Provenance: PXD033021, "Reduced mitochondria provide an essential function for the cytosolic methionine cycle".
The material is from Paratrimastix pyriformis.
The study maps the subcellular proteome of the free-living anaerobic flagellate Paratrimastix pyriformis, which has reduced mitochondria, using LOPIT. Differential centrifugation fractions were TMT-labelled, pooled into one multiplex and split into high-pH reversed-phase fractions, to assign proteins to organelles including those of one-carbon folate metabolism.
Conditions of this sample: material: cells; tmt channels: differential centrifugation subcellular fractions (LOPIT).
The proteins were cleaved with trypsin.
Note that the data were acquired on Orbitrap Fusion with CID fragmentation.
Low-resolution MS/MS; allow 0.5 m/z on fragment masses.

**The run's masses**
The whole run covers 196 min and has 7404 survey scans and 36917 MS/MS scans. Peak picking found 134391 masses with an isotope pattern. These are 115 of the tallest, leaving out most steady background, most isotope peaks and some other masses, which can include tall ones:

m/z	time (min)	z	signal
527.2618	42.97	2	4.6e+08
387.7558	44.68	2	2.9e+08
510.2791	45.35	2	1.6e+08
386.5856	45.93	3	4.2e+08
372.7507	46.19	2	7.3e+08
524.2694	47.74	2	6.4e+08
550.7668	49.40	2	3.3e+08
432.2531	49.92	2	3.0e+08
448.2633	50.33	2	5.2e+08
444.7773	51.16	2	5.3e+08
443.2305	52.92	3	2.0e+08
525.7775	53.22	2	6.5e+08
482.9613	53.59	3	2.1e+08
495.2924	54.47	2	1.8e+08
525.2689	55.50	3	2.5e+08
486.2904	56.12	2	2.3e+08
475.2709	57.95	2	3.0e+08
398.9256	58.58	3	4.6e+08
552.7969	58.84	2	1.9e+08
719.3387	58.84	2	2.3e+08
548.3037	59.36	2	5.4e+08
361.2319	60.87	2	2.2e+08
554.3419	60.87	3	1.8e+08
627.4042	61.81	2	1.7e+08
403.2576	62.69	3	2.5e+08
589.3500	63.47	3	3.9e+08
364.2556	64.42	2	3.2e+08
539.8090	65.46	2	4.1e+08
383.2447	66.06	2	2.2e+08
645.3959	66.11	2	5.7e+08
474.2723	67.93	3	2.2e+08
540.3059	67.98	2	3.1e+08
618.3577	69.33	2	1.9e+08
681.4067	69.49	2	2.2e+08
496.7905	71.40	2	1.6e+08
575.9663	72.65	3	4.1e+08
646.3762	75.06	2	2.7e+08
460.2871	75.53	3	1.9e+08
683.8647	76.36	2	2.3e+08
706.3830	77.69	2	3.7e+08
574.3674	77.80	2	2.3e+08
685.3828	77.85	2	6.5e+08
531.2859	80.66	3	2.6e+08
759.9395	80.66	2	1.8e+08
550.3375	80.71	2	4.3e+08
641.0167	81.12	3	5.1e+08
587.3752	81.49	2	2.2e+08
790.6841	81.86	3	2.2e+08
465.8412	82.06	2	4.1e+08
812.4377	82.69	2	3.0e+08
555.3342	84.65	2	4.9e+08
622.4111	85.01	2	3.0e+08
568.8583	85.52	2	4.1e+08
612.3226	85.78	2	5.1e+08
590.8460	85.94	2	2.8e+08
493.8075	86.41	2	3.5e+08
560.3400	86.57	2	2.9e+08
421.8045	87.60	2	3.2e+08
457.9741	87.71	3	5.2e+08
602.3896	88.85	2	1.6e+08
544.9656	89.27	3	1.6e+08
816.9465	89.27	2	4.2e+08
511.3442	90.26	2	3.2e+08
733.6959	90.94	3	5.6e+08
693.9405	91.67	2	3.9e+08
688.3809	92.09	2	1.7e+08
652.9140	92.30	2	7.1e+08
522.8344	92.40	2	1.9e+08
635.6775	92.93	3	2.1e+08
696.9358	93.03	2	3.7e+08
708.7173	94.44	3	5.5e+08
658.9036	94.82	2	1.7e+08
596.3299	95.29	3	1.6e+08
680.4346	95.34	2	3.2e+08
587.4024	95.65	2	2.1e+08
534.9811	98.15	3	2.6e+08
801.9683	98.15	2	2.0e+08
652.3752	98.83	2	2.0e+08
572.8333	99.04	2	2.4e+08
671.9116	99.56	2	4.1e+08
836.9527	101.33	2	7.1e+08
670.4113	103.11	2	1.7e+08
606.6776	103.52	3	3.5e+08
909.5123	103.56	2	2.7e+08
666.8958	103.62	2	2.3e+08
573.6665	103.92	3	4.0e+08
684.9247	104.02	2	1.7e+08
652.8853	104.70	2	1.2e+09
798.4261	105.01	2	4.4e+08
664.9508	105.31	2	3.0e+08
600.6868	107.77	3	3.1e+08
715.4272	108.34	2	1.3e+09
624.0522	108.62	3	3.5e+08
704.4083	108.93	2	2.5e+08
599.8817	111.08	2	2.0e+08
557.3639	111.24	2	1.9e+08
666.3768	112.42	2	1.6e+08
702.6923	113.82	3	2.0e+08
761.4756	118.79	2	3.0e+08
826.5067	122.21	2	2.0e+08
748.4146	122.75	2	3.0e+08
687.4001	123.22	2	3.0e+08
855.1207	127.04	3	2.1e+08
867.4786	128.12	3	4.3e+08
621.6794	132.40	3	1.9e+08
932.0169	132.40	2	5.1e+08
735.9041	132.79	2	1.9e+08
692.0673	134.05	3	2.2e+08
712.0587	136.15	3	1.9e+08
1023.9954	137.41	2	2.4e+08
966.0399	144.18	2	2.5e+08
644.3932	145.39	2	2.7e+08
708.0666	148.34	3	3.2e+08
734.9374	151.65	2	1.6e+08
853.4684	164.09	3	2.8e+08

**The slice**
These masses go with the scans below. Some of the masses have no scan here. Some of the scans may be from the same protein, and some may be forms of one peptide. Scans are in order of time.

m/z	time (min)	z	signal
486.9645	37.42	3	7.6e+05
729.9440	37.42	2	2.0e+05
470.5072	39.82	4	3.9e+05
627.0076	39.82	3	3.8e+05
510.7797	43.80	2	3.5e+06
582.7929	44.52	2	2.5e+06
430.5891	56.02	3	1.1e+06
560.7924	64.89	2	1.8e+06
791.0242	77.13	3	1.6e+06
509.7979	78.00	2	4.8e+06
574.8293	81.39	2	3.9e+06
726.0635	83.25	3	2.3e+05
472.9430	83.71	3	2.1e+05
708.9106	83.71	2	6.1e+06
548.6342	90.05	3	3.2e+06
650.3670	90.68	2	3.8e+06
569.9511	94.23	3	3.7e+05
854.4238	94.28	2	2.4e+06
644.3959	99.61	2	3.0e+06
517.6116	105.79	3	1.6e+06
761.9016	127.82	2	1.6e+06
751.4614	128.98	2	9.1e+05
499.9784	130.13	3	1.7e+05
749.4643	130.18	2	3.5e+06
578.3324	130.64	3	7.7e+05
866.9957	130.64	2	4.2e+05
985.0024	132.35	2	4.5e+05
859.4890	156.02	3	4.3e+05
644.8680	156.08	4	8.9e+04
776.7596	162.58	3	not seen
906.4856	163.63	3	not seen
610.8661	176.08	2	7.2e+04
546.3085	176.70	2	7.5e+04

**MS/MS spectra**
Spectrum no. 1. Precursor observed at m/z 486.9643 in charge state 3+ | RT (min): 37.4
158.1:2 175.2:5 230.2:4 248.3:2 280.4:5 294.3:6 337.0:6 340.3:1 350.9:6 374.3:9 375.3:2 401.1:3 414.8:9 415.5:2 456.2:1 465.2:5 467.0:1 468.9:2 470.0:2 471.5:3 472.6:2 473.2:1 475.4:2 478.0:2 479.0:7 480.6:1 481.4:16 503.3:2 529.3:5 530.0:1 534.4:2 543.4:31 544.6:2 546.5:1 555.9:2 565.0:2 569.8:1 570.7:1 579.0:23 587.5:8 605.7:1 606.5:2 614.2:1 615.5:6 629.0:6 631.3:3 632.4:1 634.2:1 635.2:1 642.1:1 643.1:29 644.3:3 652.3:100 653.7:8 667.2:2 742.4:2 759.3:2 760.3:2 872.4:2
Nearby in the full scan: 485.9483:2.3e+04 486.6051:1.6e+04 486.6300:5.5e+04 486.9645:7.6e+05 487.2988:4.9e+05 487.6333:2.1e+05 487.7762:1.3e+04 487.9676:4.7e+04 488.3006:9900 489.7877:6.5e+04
Fragment annotation:
175.2 → y1
294.3 → b1++
350.9 → b2++
374.3 → y3
375.3 → y3 M+1
414.8 → b3++
479.0 → b4++
481.4 → p-H2O+++
543.4 → b5++
579.0 → b6++
587.5 → b1
631.3 → y5
632.4 → y5 M+1
643.1 → b7++
759.3 → y6
872.4 → y7
Likeliest peptide: [TMT6plex]-K[TMT6plex]IQQEAQR
Probability correct: 99%

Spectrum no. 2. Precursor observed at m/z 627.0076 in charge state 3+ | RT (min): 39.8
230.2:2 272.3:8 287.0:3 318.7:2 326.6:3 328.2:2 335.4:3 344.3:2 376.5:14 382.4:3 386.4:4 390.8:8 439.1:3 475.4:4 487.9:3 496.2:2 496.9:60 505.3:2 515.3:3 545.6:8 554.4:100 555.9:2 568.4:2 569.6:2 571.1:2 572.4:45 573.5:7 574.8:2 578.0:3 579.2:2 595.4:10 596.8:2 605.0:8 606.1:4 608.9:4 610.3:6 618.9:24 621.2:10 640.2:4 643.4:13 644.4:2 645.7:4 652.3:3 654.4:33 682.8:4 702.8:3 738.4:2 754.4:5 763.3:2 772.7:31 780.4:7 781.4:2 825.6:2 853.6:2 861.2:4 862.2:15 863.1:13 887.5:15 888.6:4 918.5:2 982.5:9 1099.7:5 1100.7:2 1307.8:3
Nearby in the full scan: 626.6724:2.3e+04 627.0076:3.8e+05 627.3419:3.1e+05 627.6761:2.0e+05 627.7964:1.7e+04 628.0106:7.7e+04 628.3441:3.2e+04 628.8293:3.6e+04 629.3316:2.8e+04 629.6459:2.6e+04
Fragment annotation:
287.0 → y3++
376.5 → y1
386.4 → b1
390.8 → b4++
475.4 → y2
496.9 → b6++
515.3 → b2
545.6 → b7-H2O++
554.4 → b7++ or y3-H2O
572.4 → y3
573.5 → y3 M+1
618.9 → b8++
621.2 → p-H2O+++
643.4 → y4
644.4 → y4 M+1
652.3 → b3
654.4 → b9++
702.8 → b10++
754.4 → y5-H2O
772.7 → y5
780.4 → b4
781.4 → b4 M+1
887.5 → y6
888.6 → y6 M+1
1099.7 → y8
1100.7 → y8 M+1
1307.8 → b9
Likeliest peptide: [TMT6plex]-REHQPDDEAPVK[TMT6plex]
Probability correct: 99%

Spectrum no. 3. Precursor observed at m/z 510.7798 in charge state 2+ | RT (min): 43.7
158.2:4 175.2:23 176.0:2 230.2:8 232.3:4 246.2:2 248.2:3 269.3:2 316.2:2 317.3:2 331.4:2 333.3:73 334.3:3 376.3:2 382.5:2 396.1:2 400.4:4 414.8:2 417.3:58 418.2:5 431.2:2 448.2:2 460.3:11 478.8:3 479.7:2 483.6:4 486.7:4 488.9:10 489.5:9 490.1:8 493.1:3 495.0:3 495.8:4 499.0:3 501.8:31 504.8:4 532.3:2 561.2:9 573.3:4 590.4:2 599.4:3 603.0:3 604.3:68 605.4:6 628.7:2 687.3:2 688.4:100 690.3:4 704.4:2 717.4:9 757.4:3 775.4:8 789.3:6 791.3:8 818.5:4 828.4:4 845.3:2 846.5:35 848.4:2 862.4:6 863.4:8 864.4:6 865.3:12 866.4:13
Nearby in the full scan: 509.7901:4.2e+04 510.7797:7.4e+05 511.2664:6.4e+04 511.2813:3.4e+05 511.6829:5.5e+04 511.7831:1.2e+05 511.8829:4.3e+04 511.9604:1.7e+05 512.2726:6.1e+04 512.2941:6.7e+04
Fragment annotation:
158.2 → y1-NH3
175.2 → y1
417.3 → y3
418.2 → b2
501.8 → p-H2O++
604.3 → b4
605.4 → b4 M+1
687.3 → y6-NH3
704.4 → y6
717.4 → b5
818.5 → a6
828.4 → b6-H2O
846.5 → b6
Likeliest peptide: [TMT6plex]-STADLER
Probability correct: 95%

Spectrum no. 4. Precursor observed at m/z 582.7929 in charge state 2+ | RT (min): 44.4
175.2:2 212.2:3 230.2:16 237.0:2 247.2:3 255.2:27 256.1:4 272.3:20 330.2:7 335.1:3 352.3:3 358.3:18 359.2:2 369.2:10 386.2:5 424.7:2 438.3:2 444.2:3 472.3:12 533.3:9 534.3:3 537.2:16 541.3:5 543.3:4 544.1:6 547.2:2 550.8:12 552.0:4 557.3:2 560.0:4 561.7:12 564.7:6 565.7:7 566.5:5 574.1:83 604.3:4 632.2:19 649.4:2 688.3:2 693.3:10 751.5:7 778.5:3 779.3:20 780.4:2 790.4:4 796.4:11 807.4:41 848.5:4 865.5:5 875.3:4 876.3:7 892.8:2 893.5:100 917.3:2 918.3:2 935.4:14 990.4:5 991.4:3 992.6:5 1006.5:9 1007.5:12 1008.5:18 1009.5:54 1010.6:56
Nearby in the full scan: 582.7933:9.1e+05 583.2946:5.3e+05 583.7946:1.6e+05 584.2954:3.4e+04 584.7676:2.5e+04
Fragment annotation:
175.2 → y1
255.2 → y2-NH3
272.3 → y2
330.2 → a1
358.3 → b1
359.2 → b1 M+1
369.2 → y3-NH3
386.2 → y3
444.2 → a2
472.3 → b2
533.3 → y4
534.3 → y4 M+1
574.1 → p-H2O++
604.3 → a3
632.2 → b3
693.3 → y5
779.3 → b4
780.4 → b4 M+1
790.4 → y6-NH3
807.4 → y6
865.5 → a5
875.3 → b5-H2O
876.3 → b5-NH3
893.5 → b5
990.4 → b6
991.4 → b6 M+1
Likeliest peptide: [TMT6plex]-QNC[Carbamidomethyl]FNPR
Probability correct: 99%

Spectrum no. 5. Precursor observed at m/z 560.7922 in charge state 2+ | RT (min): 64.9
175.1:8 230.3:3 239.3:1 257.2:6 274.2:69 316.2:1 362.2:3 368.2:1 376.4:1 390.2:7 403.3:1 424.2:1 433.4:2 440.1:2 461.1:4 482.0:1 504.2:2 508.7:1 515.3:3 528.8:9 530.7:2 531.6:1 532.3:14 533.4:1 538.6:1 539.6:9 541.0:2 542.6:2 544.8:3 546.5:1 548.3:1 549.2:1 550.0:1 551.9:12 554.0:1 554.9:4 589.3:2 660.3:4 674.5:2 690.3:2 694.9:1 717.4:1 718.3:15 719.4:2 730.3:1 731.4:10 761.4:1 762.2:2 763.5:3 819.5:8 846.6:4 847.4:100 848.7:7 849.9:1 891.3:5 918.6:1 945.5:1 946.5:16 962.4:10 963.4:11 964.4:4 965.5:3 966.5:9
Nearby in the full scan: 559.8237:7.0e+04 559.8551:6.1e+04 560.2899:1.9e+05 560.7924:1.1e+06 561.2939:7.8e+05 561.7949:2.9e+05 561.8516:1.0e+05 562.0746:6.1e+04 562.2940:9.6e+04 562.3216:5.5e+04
Fragment annotation:
175.1 → y1
257.2 → y2-NH3
274.2 → y2
362.2 → a1
390.2 → b1
461.1 → b2
515.3 → b3-NH3
532.3 → b3
533.4 → b3 M+1
551.9 → p-H2O++
589.3 → y4
660.3 → y5
690.3 → a4
718.3 → b4
719.4 → b4 M+1
731.4 → y6
847.4 → b5
946.5 → b6
Likeliest peptide: [TMT6plex]-C[Carbamidomethyl]AAWEVR
Probability correct: 99%

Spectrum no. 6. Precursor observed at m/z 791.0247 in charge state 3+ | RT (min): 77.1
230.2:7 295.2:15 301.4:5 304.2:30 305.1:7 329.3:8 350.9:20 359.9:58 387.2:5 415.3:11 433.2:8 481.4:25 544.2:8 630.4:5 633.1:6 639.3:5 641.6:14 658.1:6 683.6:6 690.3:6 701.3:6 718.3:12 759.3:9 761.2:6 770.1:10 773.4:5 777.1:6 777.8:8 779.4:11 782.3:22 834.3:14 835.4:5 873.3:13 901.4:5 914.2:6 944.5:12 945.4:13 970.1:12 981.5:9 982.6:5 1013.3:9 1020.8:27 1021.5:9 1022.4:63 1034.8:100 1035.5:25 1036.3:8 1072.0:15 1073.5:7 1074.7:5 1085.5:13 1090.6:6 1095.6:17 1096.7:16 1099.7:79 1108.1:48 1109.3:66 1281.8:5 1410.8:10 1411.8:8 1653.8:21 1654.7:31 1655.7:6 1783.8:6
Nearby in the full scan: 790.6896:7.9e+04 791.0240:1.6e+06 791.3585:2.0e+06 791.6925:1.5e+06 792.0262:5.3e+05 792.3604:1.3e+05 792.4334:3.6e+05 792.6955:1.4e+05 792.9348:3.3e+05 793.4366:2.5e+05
Fragment annotation:
295.2 → y4++
301.4 → a1
304.2 → y2
329.3 → b1
359.9 → y5++
415.3 → y3-H2O
433.2 → y3
481.4 → y8++
639.3 → y10++
641.6 → b10++
690.3 → b5
701.3 → y5-NH3
718.3 → y5
759.3 → b6-H2O
770.1 → b13++
834.3 → b7
835.4 → b7 M+1
873.3 → y7-NH3
944.5 → y8-NH3
970.1 → b16++
981.5 → b8
982.6 → b8 M+1
1013.3 → y18-H2O++ or y18-NH3++
1034.8 → b17++
1073.5 → y9-NH3
1090.6 → y9
1095.6 → b9
1281.8 → b10
1410.8 → b11
1411.8 → b11 M+1
1653.8 → b14
Likeliest peptide: [TMT6plex]-VGC[Carbamidomethyl]GSSGFNWEAGDEREER
Probability correct: 99%

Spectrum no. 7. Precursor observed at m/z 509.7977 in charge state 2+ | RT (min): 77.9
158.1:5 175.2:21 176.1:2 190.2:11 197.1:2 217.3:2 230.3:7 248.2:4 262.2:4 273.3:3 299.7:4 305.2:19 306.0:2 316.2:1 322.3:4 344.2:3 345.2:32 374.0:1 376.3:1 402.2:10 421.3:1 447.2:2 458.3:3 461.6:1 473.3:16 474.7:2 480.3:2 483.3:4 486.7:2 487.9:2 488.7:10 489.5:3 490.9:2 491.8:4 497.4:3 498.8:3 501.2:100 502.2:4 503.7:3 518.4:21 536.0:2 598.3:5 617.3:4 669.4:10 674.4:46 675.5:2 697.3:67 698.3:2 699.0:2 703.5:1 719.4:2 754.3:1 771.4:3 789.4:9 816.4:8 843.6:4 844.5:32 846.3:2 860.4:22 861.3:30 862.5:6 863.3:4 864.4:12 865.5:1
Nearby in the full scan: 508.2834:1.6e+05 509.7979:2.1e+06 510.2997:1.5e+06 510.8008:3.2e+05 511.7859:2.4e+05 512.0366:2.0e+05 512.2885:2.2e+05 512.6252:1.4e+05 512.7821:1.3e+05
Fragment annotation:
158.1 → y1-NH3
175.2 → y1
305.2 → y2-NH3
322.3 → y2
345.2 → b1
402.2 → b2
473.3 → a3
483.3 → b3-H2O
518.4 → y4
598.3 → b4
617.3 → y5
669.4 → a5
674.4 → y6
675.5 → y6 M+1
697.3 → b5
698.3 → b5 M+1
844.5 → b6
Likeliest peptide: [TMT6plex]-DGVPVFR
Probability correct: 99%

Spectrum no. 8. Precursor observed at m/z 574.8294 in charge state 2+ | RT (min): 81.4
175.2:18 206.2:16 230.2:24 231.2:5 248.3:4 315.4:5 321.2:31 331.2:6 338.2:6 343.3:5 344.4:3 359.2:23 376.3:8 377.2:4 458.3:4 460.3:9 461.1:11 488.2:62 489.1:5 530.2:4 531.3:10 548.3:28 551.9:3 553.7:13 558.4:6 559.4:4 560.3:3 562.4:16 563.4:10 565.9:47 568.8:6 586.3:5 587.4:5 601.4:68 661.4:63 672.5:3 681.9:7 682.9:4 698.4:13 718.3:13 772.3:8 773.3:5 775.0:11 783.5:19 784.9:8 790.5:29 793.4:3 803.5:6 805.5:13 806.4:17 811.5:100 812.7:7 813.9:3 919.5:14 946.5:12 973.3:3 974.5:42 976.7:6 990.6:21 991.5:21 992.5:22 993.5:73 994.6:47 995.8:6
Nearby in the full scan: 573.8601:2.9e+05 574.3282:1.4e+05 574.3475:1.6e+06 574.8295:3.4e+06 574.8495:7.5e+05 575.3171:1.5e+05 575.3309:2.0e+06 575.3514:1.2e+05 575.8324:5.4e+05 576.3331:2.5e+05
Fragment annotation:
175.2 → y1
321.2 → y2-NH3
338.2 → y2
359.2 → b1
460.3 → a2
488.2 → b2
489.1 → b2 M+1
531.3 → y4-NH3
548.3 → y4
565.9 → p-H2O++
601.4 → b3
661.4 → y5
698.4 → b4
783.5 → a5
790.5 → y6
793.4 → b5-H2O
811.5 → b5
812.7 → b5 M+1
974.5 → b6
Likeliest peptide: [TMT6plex]-EELPIYR
Probability correct: 99%

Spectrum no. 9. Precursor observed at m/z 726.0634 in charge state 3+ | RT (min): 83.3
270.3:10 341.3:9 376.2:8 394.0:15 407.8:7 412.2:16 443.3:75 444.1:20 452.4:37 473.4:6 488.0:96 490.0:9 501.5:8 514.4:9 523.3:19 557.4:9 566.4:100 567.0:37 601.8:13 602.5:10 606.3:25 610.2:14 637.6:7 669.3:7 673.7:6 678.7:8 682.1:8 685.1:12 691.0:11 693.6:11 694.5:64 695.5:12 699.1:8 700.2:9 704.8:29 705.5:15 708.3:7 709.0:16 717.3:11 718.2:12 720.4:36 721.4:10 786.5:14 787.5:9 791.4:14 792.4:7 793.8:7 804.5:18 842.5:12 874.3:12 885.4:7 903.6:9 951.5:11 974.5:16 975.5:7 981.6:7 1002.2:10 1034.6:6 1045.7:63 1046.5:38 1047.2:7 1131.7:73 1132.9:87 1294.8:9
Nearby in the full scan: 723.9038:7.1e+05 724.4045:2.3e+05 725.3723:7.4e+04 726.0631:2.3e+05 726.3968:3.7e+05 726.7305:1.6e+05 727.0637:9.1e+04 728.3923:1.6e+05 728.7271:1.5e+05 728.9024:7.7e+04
Fragment annotation:
452.4 → b7++ or y14-H2O+++
488.0 → b8++
557.4 → y11-H2O++
566.4 → y11++
601.8 → y12++
606.3 → b4
637.6 → y13++
693.6 → b13++
791.4 → y7
792.4 → y7 M+1
804.5 → b6
885.4 → b7-H2O
903.6 → b7
974.5 → b8
975.5 → b8 M+1
1034.6 → y10
1045.7 → b9
1046.5 → b9 M+1
1131.7 → y11
Likeliest peptide: [TMT6plex]-M[Oxidation]SAAPTVAAPGDAAPVVLHR
Probability correct: 90%

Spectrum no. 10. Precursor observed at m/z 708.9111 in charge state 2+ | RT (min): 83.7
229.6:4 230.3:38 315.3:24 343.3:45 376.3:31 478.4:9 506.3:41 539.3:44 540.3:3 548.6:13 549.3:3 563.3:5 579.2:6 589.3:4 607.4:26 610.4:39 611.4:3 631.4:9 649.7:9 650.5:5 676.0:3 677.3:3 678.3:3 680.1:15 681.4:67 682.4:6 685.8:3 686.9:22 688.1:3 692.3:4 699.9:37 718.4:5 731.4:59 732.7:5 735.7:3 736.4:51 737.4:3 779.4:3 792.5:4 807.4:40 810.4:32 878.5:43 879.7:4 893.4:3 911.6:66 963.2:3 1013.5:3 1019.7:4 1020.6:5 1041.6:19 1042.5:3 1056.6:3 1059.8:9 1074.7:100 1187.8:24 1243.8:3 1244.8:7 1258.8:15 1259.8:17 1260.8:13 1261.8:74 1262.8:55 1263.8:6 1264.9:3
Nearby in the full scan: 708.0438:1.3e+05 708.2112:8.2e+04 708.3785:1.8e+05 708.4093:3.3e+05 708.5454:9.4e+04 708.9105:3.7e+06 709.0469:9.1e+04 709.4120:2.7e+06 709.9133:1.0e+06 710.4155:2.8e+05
Fragment annotation:
315.3 → a1
343.3 → b1
376.3 → y1
478.4 → a2
506.3 → b2
539.3 → y2
540.3 → y2 M+1
589.3 → b3-H2O
607.4 → b3
610.4 → y3
611.4 → y3 M+1
681.4 → y4
682.4 → y4 M+1
699.9 → p-H2O++
718.4 → b4-H2O
736.4 → b4
737.4 → b4 M+1
792.5 → y5-H2O
807.4 → b5
810.4 → y5
878.5 → b6
879.7 → b6 M+1
911.6 → y6
1041.6 → b7
1042.5 → b7 M+1
1056.6 → y7-H2O
1074.7 → y7
Likeliest peptide: [TMT6plex]-LYTEAAYK[TMT6plex]
Probability correct: 99%

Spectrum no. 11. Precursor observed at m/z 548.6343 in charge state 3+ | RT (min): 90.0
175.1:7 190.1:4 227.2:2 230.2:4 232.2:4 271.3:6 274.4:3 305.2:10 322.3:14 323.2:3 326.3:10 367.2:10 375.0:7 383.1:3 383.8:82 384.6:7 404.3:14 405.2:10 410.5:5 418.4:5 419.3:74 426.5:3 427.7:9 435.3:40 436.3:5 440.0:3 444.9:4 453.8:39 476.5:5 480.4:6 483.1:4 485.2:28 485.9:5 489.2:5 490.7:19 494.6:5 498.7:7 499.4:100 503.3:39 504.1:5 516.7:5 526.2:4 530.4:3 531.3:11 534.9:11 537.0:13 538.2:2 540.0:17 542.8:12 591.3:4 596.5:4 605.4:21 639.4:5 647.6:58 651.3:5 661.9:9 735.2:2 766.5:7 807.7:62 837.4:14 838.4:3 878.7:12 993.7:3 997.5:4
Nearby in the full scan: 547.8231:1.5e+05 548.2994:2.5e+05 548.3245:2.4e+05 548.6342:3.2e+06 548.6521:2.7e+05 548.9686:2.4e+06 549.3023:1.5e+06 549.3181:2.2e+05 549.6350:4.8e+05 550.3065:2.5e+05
Fragment annotation:
175.1 → y1
305.2 → y2-NH3
322.3 → y2
326.3 → b4++
367.2 → b1
383.8 → b5++
404.3 → y6++
419.3 → b6++
435.3 → y3
436.3 → y3 M+1
440.0 → y7++
480.4 → b2
499.4 → b7++
530.4 → y4-H2O
531.3 → y4-NH3
540.0 → b8-H2O++
542.8 → p-H2O+++
605.4 → b9++
639.4 → y11++
647.6 → y5
651.3 → b4
661.9 → b10++
766.5 → b5
807.7 → y6
837.4 → b6
838.4 → b6 M+1
878.7 → y7
993.7 → y8
997.5 → b7
Likeliest peptide: [TMT6plex]-HIGNDAC[Carbamidomethyl]VIIFR
Probability correct: 99%

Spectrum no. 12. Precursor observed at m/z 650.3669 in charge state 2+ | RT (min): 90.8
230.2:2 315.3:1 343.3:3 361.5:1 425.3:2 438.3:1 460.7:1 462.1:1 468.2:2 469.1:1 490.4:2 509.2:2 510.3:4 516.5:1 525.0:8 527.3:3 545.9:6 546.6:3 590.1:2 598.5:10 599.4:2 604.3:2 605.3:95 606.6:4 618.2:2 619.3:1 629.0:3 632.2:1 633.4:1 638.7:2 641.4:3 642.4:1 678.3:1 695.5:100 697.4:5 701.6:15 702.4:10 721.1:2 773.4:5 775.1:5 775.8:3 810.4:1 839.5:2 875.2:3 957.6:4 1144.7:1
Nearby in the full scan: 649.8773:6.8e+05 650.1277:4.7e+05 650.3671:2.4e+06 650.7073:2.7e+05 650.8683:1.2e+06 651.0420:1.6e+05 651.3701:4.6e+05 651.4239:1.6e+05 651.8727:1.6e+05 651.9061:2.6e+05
Fragment annotation:
343.3 → b1
490.4 → b2
510.3 → y5-NH3
527.3 → y5
598.5 → y6
599.4 → y6 M+1
605.3 → b3
641.4 → p-H2O++
695.5 → y7
702.4 → b4
773.4 → b5
957.6 → y9
Likeliest peptide: [TMT6plex]-IFDPAPPGTR
Probability correct: 99%

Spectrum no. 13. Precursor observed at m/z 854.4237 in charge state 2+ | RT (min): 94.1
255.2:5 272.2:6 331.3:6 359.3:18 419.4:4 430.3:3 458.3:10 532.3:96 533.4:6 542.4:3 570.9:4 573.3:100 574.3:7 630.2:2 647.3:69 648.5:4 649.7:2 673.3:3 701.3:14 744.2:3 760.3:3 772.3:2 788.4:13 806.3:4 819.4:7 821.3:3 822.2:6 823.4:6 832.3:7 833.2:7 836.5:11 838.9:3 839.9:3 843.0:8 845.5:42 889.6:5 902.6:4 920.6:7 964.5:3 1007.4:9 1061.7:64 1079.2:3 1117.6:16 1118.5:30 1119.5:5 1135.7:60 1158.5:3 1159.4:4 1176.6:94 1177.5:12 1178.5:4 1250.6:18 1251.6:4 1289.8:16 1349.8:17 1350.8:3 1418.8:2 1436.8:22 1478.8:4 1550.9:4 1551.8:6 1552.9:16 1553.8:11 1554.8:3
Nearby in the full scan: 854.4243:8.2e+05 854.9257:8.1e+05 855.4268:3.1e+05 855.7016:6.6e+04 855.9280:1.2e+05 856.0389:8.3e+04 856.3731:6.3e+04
Fragment annotation:
255.2 → y2-NH3
272.2 → y2
331.3 → a1
359.3 → b1
419.4 → y3
430.3 → a2
458.3 → b2
532.3 → y4
533.4 → y4 M+1
573.3 → b3
574.3 → b3 M+1
647.3 → y5
648.5 → y5 M+1
701.3 → b4
788.4 → b5
819.4 → y7
845.5 → p-H2O++
889.6 → b6
902.6 → y8-H2O
920.6 → y8
1007.4 → y9
1061.7 → b8
1117.6 → y10-H2O
1118.5 → y10-NH3
1119.5 → y10-NH3 M+1
1135.7 → y10
1158.5 → b9-H2O
1159.4 → b9-NH3
1176.6 → b9
1177.5 → b9 M+1
1250.6 → y11
1251.6 → y11 M+1
1289.8 → b10
1349.8 → y12
1350.8 → y12 M+1
1418.8 → b11-H2O
1436.8 → b11
Likeliest peptide: [TMT6plex]-EVDQSTGDDLFPR
Probability correct: 99%

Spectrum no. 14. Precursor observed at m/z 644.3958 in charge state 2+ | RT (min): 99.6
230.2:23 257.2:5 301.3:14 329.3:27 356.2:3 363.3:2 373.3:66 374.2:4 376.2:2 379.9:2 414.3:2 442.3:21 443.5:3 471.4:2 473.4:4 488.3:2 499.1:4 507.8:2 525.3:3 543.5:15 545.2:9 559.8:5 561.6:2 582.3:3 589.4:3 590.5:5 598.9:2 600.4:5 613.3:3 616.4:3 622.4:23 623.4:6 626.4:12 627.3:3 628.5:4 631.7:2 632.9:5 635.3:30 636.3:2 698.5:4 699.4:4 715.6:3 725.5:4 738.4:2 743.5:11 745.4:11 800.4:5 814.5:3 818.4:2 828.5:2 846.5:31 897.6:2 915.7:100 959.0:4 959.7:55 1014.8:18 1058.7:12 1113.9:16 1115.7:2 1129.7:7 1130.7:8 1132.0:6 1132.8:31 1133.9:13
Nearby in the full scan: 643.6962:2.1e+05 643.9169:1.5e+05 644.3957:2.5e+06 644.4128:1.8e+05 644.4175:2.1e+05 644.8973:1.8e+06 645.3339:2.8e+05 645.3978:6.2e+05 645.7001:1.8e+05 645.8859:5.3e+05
Fragment annotation:
257.2 → y2-NH3
301.3 → a1
329.3 → b1
356.2 → y3-NH3
373.3 → y3
374.2 → y3 M+1
414.3 → a2
442.3 → b2
443.5 → b2 M+1
488.3 → y4
525.3 → b3-H2O
543.5 → b3
545.2 → y5
616.4 → a4
626.4 → b4-H2O or y6-H2O
635.3 → p-H2O++
715.6 → a5
725.5 → b5-H2O
743.5 → b5
745.4 → y7
800.4 → b6
828.5 → y8-H2O
846.5 → y8
897.6 → b7-H2O
915.7 → b7
959.7 → y9
1014.8 → b8
1113.9 → b9
Likeliest peptide: [TMT6plex]-VLTTVGDVVR
Probability correct: 99%

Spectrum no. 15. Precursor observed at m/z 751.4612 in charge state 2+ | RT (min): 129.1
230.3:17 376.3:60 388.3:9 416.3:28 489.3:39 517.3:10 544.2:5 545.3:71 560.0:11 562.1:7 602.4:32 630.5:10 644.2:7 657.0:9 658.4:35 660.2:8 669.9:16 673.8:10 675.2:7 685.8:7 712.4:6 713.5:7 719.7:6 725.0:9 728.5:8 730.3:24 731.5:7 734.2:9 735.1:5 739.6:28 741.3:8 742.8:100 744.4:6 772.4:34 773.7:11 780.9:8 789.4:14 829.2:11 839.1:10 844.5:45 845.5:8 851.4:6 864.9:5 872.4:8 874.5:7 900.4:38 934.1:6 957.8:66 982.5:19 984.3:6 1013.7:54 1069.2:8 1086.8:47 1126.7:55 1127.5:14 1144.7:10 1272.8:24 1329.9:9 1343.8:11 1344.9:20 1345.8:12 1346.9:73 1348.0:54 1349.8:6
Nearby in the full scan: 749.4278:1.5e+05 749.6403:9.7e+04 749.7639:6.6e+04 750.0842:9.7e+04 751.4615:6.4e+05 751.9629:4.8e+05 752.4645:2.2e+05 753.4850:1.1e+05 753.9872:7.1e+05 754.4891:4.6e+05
Fragment annotation:
376.3 → y1
388.3 → a1
416.3 → b1
489.3 → y2
517.3 → a2
545.3 → b2
602.4 → y3
630.5 → a3
658.4 → b3
712.4 → y4-H2O
713.5 → y4-NH3
730.3 → y4
731.5 → y4 M+1
742.8 → p-H2O++
744.4 → a4
772.4 → b4
844.5 → y5
845.5 → y5 M+1
872.4 → a5
900.4 → b5
957.8 → y6
1013.7 → b6
1086.8 → y7
1126.7 → b7
1127.5 → b7 M+1
Likeliest peptide: [TMT6plex]-WELNQLLK[TMT6plex]
Probability correct: 99%

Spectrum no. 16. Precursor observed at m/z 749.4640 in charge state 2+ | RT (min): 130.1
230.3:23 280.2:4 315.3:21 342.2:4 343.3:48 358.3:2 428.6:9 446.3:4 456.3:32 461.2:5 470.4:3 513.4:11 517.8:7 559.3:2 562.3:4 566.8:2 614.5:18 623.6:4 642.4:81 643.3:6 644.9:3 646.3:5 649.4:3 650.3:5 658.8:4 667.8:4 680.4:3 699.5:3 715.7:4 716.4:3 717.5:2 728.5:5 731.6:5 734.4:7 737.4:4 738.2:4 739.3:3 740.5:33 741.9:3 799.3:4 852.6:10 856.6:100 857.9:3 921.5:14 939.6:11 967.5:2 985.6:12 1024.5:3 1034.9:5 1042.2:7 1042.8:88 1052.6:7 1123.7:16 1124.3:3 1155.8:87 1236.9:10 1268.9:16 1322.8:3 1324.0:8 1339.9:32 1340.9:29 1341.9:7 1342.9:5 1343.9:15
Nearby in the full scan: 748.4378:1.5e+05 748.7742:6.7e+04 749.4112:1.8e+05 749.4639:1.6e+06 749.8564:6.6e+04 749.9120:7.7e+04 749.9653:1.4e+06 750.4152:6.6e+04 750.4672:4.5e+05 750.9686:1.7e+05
Fragment annotation:
315.3 → a1
343.3 → b1
358.3 → y1-H2O
428.6 → a2 or y5++
456.3 → b2
513.4 → y2
614.5 → a3
642.4 → y3 or b3
737.4 → b4-H2O
740.5 → p-H2O++
856.6 → y5 or b5
967.5 → b6-H2O
985.6 → b6
1024.5 → y6-H2O
1042.8 → y6
1155.8 → y7
Likeliest peptide: [TMT6plex]-LLWLTEHK[TMT6plex]
Probability correct: 95%

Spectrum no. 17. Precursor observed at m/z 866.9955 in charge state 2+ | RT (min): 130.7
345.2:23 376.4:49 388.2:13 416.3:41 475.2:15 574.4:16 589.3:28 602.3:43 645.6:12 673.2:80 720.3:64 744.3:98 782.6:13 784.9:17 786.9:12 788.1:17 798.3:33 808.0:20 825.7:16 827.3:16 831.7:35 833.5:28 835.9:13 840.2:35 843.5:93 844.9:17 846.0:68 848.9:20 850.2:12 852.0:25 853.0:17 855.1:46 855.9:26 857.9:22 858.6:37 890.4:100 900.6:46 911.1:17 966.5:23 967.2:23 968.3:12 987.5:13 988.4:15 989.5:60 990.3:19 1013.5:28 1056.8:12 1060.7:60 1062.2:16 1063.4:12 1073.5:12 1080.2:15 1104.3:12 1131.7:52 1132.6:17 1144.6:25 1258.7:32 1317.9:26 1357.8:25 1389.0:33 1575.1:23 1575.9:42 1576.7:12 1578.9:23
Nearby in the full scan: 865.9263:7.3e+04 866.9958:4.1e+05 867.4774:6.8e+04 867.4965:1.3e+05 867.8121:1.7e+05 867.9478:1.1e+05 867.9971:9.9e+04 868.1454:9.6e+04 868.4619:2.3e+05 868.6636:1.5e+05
Fragment annotation:
345.2 → b1
376.4 → y1
388.2 → a2
416.3 → b2
475.2 → y2
574.4 → a3
589.3 → y3
602.3 → b3
673.2 → b4
720.3 → y4
744.3 → b5
833.5 → y5
843.5 → b6
857.9 → p-H2O++
890.4 → y6
900.6 → b7
989.5 → y7
990.3 → y7 M+1
1013.5 → b8
1060.7 → y8
1131.7 → y9
1132.6 → y9 M+1
1144.6 → b9
1258.7 → b10
1317.9 → y10
1357.8 → b11
1389.0 → y11
Likeliest peptide: [TMT6plex]-DAWAAVGLMNVK[TMT6plex]
Probability correct: 99%

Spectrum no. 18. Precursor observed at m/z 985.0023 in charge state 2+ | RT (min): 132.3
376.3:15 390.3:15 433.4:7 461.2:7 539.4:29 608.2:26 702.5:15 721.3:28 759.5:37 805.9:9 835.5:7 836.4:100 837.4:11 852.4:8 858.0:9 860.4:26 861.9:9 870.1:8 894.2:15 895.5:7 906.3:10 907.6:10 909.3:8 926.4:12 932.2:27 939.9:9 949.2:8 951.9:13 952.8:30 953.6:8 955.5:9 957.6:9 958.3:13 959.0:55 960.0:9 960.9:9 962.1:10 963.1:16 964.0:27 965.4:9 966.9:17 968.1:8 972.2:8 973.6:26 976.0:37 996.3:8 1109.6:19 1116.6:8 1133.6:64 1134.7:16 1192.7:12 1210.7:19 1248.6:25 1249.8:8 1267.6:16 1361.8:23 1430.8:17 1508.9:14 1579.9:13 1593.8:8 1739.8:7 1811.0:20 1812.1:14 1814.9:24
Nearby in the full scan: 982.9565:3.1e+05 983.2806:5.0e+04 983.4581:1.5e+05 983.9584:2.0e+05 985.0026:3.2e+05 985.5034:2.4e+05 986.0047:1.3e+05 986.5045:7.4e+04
Fragment annotation:
376.3 → y1
390.3 → b1
433.4 → a2
461.2 → b2
539.4 → y2
608.2 → b3
702.5 → y3
721.3 → b4
759.5 → y4
836.4 → b5
837.4 → b5 M+1
860.4 → y5
955.5 → y6-H2O
973.6 → y6
976.0 → p-H2O++
996.3 → b6
1109.6 → b7
1116.6 → y7-NH3
1133.6 → y7
1134.7 → y7 M+1
1192.7 → b8-H2O
1210.7 → b8
1248.6 → y8
1249.8 → y8 M+1
1267.6 → b9
1361.8 → y9
1430.8 → b10
1508.9 → y10
1579.9 → y11
1593.8 → b11
Likeliest peptide: [TMT6plex]-C[Carbamidomethyl]AFLDC[Carbamidomethyl]LTGYYK[TMT6plex]
Probability correct: 99%

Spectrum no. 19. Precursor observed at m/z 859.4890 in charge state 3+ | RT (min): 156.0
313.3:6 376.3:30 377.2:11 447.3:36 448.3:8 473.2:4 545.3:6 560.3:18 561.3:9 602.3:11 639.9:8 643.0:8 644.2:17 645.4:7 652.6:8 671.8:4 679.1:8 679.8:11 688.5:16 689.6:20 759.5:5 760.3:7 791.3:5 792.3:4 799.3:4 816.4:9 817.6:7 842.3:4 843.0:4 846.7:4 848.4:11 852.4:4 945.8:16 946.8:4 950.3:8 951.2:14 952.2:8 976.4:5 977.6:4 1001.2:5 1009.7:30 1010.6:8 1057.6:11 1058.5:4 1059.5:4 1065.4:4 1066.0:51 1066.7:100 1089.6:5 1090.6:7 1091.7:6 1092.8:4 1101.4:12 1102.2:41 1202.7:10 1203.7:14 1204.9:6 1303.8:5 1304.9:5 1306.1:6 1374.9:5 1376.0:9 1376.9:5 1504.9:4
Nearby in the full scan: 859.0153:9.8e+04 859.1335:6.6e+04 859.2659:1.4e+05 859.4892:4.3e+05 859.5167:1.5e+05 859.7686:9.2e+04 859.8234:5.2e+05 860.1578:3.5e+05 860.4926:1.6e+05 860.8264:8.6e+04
Fragment annotation:
376.3 → y1
447.3 → y2
448.3 → y2 M+1
560.3 → y3
602.3 → b9++ or y8++
679.1 → b11-H2O++ or y10-H2O++
688.5 → y4
816.4 → y5
848.4 → b6
976.4 → b7
1066.0 → b17++
1089.6 → b8
1101.4 → b18++
1202.7 → b9 or y8
1303.8 → b10
Likeliest peptide: [TMT6plex]-FGPIFGQILTAEEQQQLAK[TMT6plex]
Probability correct: 99%

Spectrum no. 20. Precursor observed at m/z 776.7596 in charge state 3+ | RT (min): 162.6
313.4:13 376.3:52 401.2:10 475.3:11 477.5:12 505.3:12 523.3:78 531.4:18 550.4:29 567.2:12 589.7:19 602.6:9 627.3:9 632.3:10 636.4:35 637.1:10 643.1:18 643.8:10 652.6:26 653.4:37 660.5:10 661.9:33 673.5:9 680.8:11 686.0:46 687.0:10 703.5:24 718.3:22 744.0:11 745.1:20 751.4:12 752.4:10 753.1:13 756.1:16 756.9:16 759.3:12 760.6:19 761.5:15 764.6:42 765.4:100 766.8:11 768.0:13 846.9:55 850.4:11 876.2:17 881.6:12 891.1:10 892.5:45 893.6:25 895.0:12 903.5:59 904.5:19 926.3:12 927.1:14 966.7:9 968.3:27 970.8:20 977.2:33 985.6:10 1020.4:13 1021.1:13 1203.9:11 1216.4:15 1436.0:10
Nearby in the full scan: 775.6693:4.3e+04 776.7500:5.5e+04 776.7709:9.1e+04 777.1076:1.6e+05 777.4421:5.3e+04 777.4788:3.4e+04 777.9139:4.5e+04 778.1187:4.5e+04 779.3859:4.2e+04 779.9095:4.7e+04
Fragment annotation: nothing assigned
Likeliest peptide: no reliable match

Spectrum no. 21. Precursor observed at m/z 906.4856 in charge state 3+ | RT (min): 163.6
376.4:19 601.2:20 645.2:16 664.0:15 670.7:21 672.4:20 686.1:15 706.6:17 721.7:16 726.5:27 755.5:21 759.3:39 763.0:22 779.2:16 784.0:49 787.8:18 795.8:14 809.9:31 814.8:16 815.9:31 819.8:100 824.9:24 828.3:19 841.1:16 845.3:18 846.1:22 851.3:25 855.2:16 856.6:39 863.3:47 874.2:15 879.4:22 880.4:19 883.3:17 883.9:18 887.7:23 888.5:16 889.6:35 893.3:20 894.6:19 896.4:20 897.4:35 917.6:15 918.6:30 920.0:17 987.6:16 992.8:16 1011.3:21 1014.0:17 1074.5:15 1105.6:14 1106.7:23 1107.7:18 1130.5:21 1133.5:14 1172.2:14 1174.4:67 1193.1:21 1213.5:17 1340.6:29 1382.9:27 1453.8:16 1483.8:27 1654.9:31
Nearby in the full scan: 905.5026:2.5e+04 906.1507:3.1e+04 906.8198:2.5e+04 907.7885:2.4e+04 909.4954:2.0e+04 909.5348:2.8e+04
Fragment annotation: nothing assigned
Likeliest peptide: unknown

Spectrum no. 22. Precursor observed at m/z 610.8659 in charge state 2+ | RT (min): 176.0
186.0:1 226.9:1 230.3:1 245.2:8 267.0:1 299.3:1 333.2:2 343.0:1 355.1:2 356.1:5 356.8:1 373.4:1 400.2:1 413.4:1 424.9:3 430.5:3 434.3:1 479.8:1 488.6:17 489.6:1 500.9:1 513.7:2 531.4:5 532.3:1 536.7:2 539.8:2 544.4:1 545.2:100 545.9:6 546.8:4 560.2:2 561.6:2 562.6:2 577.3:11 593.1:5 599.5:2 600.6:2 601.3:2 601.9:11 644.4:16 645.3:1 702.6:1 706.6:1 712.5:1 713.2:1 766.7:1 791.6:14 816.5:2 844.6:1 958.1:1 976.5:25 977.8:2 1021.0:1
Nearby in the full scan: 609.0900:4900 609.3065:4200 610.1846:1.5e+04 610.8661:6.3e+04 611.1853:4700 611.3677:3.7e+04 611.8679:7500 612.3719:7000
Fragment annotation:
245.2 → y2
355.1 → y3-H2O
356.1 → y3-NH3
430.5 → y4
531.4 → b3
532.3 → b3 M+1
560.2 → y5-NH3
577.3 → y5
601.9 → p-H2O++
644.4 → b4
645.3 → b4 M+1
791.6 → b5
976.5 → b7
Likeliest peptide: [TMT6plex]-FGPIFGQIL
Probability correct: 99%

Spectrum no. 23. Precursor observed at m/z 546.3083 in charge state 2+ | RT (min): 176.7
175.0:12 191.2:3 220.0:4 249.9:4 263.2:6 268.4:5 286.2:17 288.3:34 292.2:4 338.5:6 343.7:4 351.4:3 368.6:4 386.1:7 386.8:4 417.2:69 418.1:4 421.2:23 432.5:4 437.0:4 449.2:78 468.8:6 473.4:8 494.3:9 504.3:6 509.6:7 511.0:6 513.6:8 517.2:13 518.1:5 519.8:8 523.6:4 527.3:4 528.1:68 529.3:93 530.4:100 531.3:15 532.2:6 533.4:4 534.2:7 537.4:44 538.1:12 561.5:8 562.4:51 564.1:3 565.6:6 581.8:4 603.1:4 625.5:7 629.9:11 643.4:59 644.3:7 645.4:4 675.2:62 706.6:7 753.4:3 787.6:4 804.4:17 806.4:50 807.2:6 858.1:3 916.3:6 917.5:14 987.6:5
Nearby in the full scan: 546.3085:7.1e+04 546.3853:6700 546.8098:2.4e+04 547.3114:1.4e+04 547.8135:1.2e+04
Fragment annotation:
175.0 → y1
288.3 → y2
417.2 → y3
418.1 → y3 M+1
531.3 → y4
532.2 → y4 M+1
537.4 → p-H2O++
538.1 → p-NH3++
675.2 → b4
804.4 → b5
917.5 → b6
Likeliest peptide: [TMT6plex]-LMSNELR
Probability correct: 40%

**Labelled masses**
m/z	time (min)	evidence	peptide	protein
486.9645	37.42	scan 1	[TMT6plex]-K[TMT6plex]IQQEAQR	RNA helicase (A0ABQ8UV61)
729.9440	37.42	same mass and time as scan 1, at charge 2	[TMT6plex]-K[TMT6plex]IQQEAQR	RNA helicase (A0ABQ8UV61)
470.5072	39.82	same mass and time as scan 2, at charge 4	[TMT6plex]-REHQPDDEAPVK[TMT6plex]	RNA helicase (A0ABQ8UV61)
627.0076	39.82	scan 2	[TMT6plex]-REHQPDDEAPVK[TMT6plex]	RNA helicase (A0ABQ8UV61)
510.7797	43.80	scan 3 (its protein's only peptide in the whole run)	[TMT6plex]-STADLER	Bromodomain adjacent to zinc finger domain protein 1A (A0ABQ8UU62) (rests on one peptide)
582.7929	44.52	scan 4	[TMT6plex]-QNC[Carbamidomethyl]FNPR	RNA helicase (A0ABQ8UV61)
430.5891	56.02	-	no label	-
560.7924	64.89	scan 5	[TMT6plex]-C[Carbamidomethyl]AAWEVR	Mitogen-activated protein kinase (A0ABQ8UGA1)
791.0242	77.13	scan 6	[TMT6plex]-VGC[Carbamidomethyl]GSSGFNWEAGDEREER	RNA helicase (A0ABQ8UV61)
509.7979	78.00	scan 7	[TMT6plex]-DGVPVFR	Phospholipase D3 (A0ABQ8U7I6)
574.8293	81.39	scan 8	[TMT6plex]-EELPIYR	RNA helicase (A0ABQ8UV61)
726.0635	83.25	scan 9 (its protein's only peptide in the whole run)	[TMT6plex]-M[Oxidation]SAAPTVAAPGDAAPVVLHR	rRNA-processing protein PIN domain protein (A0ABQ8UBQ0) (rests on one peptide)
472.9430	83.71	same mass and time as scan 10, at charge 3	[TMT6plex]-LYTEAAYK[TMT6plex]	RNA helicase (A0ABQ8UV61)
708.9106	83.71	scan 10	[TMT6plex]-LYTEAAYK[TMT6plex]	RNA helicase (A0ABQ8UV61)
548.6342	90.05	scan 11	[TMT6plex]-HIGNDAC[Carbamidomethyl]VIIFR	Phospholipase D3 (A0ABQ8U7I6)
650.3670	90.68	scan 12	[TMT6plex]-IFDPAPPGTR	RNA helicase (A0ABQ8UV61)
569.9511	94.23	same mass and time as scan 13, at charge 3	[TMT6plex]-EVDQSTGDDLFPR	RNA helicase (A0ABQ8UV61)
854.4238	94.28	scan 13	[TMT6plex]-EVDQSTGDDLFPR	RNA helicase (A0ABQ8UV61)
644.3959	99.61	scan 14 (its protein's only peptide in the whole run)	[TMT6plex]-VLTTVGDVVR	Uncharacterized protein (A0ABQ8UV70) (rests on one peptide)
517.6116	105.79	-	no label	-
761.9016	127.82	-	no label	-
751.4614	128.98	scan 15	[TMT6plex]-WELNQLLK[TMT6plex]	RNA helicase (A0ABQ8UV61)
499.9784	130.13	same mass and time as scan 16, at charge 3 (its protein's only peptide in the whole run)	[TMT6plex]-LLWLTEHK[TMT6plex]	NADPH:quinone reductase (A0ABQ8UHB7) (rests on one peptide)
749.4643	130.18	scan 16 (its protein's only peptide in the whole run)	[TMT6plex]-LLWLTEHK[TMT6plex]	NADPH:quinone reductase (A0ABQ8UHB7) (rests on one peptide)
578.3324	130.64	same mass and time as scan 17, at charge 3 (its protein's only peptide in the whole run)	[TMT6plex]-DAWAAVGLMNVK[TMT6plex]	Uncharacterized protein (A0ABQ8U958) (rests on one peptide)
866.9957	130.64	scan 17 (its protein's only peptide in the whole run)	[TMT6plex]-DAWAAVGLMNVK[TMT6plex]	Uncharacterized protein (A0ABQ8U958) (rests on one peptide)
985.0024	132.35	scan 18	[TMT6plex]-C[Carbamidomethyl]AFLDC[Carbamidomethyl]LTGYYK[TMT6plex]	Mitogen-activated protein kinase (A0ABQ8UGA1)
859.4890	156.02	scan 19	[TMT6plex]-FGPIFGQILTAEEQQQLAK[TMT6plex]	Importin alpha re-exporter (A0ABQ8UGG4)
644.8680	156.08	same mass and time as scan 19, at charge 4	[TMT6plex]-FGPIFGQILTAEEQQQLAK[TMT6plex]	Importin alpha re-exporter (A0ABQ8UGG4)
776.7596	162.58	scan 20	no label	-
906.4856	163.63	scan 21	no label	-
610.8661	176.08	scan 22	[TMT6plex]-FGPIFGQIL	Importin alpha re-exporter (A0ABQ8UGG4)
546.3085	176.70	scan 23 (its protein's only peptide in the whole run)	[TMT6plex]-LMSNELR (only a guess)	Uncharacterized protein (A0ABQ8UES8), if the peptide is right (rests on one peptide)

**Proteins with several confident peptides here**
- Scans 1, 2, 4, 6, 8, 10, 12, 13 and 15: 9 peptides of RNA helicase (PAPYR_216, A0ABQ8UV61). These scans cover residues 156-174, 181-192, 258-270, 312-319, 398-405, 473-479, 761-770, 799-805 and 839-846 of its 1149 residues.
- Scans 5 and 18: 2 peptides of Mitogen-activated protein kinase (PAPYR_5954, A0ABQ8UGA1). These scans cover residues 138-144 and 195-206 of its 2574 residues.
- Scans 7 and 11: 2 peptides of Phospholipase D3 (PAPYR_9771, A0ABQ8U7I6). These scans cover residues 472-478 and 652-663 of its 778 residues.
- Scans 19 and 22: 2 peptides of Importin alpha re-exporter (PAPYR_7911, A0ABQ8UGG4). These scans cover residues 1033-1051 of its 1063 residues.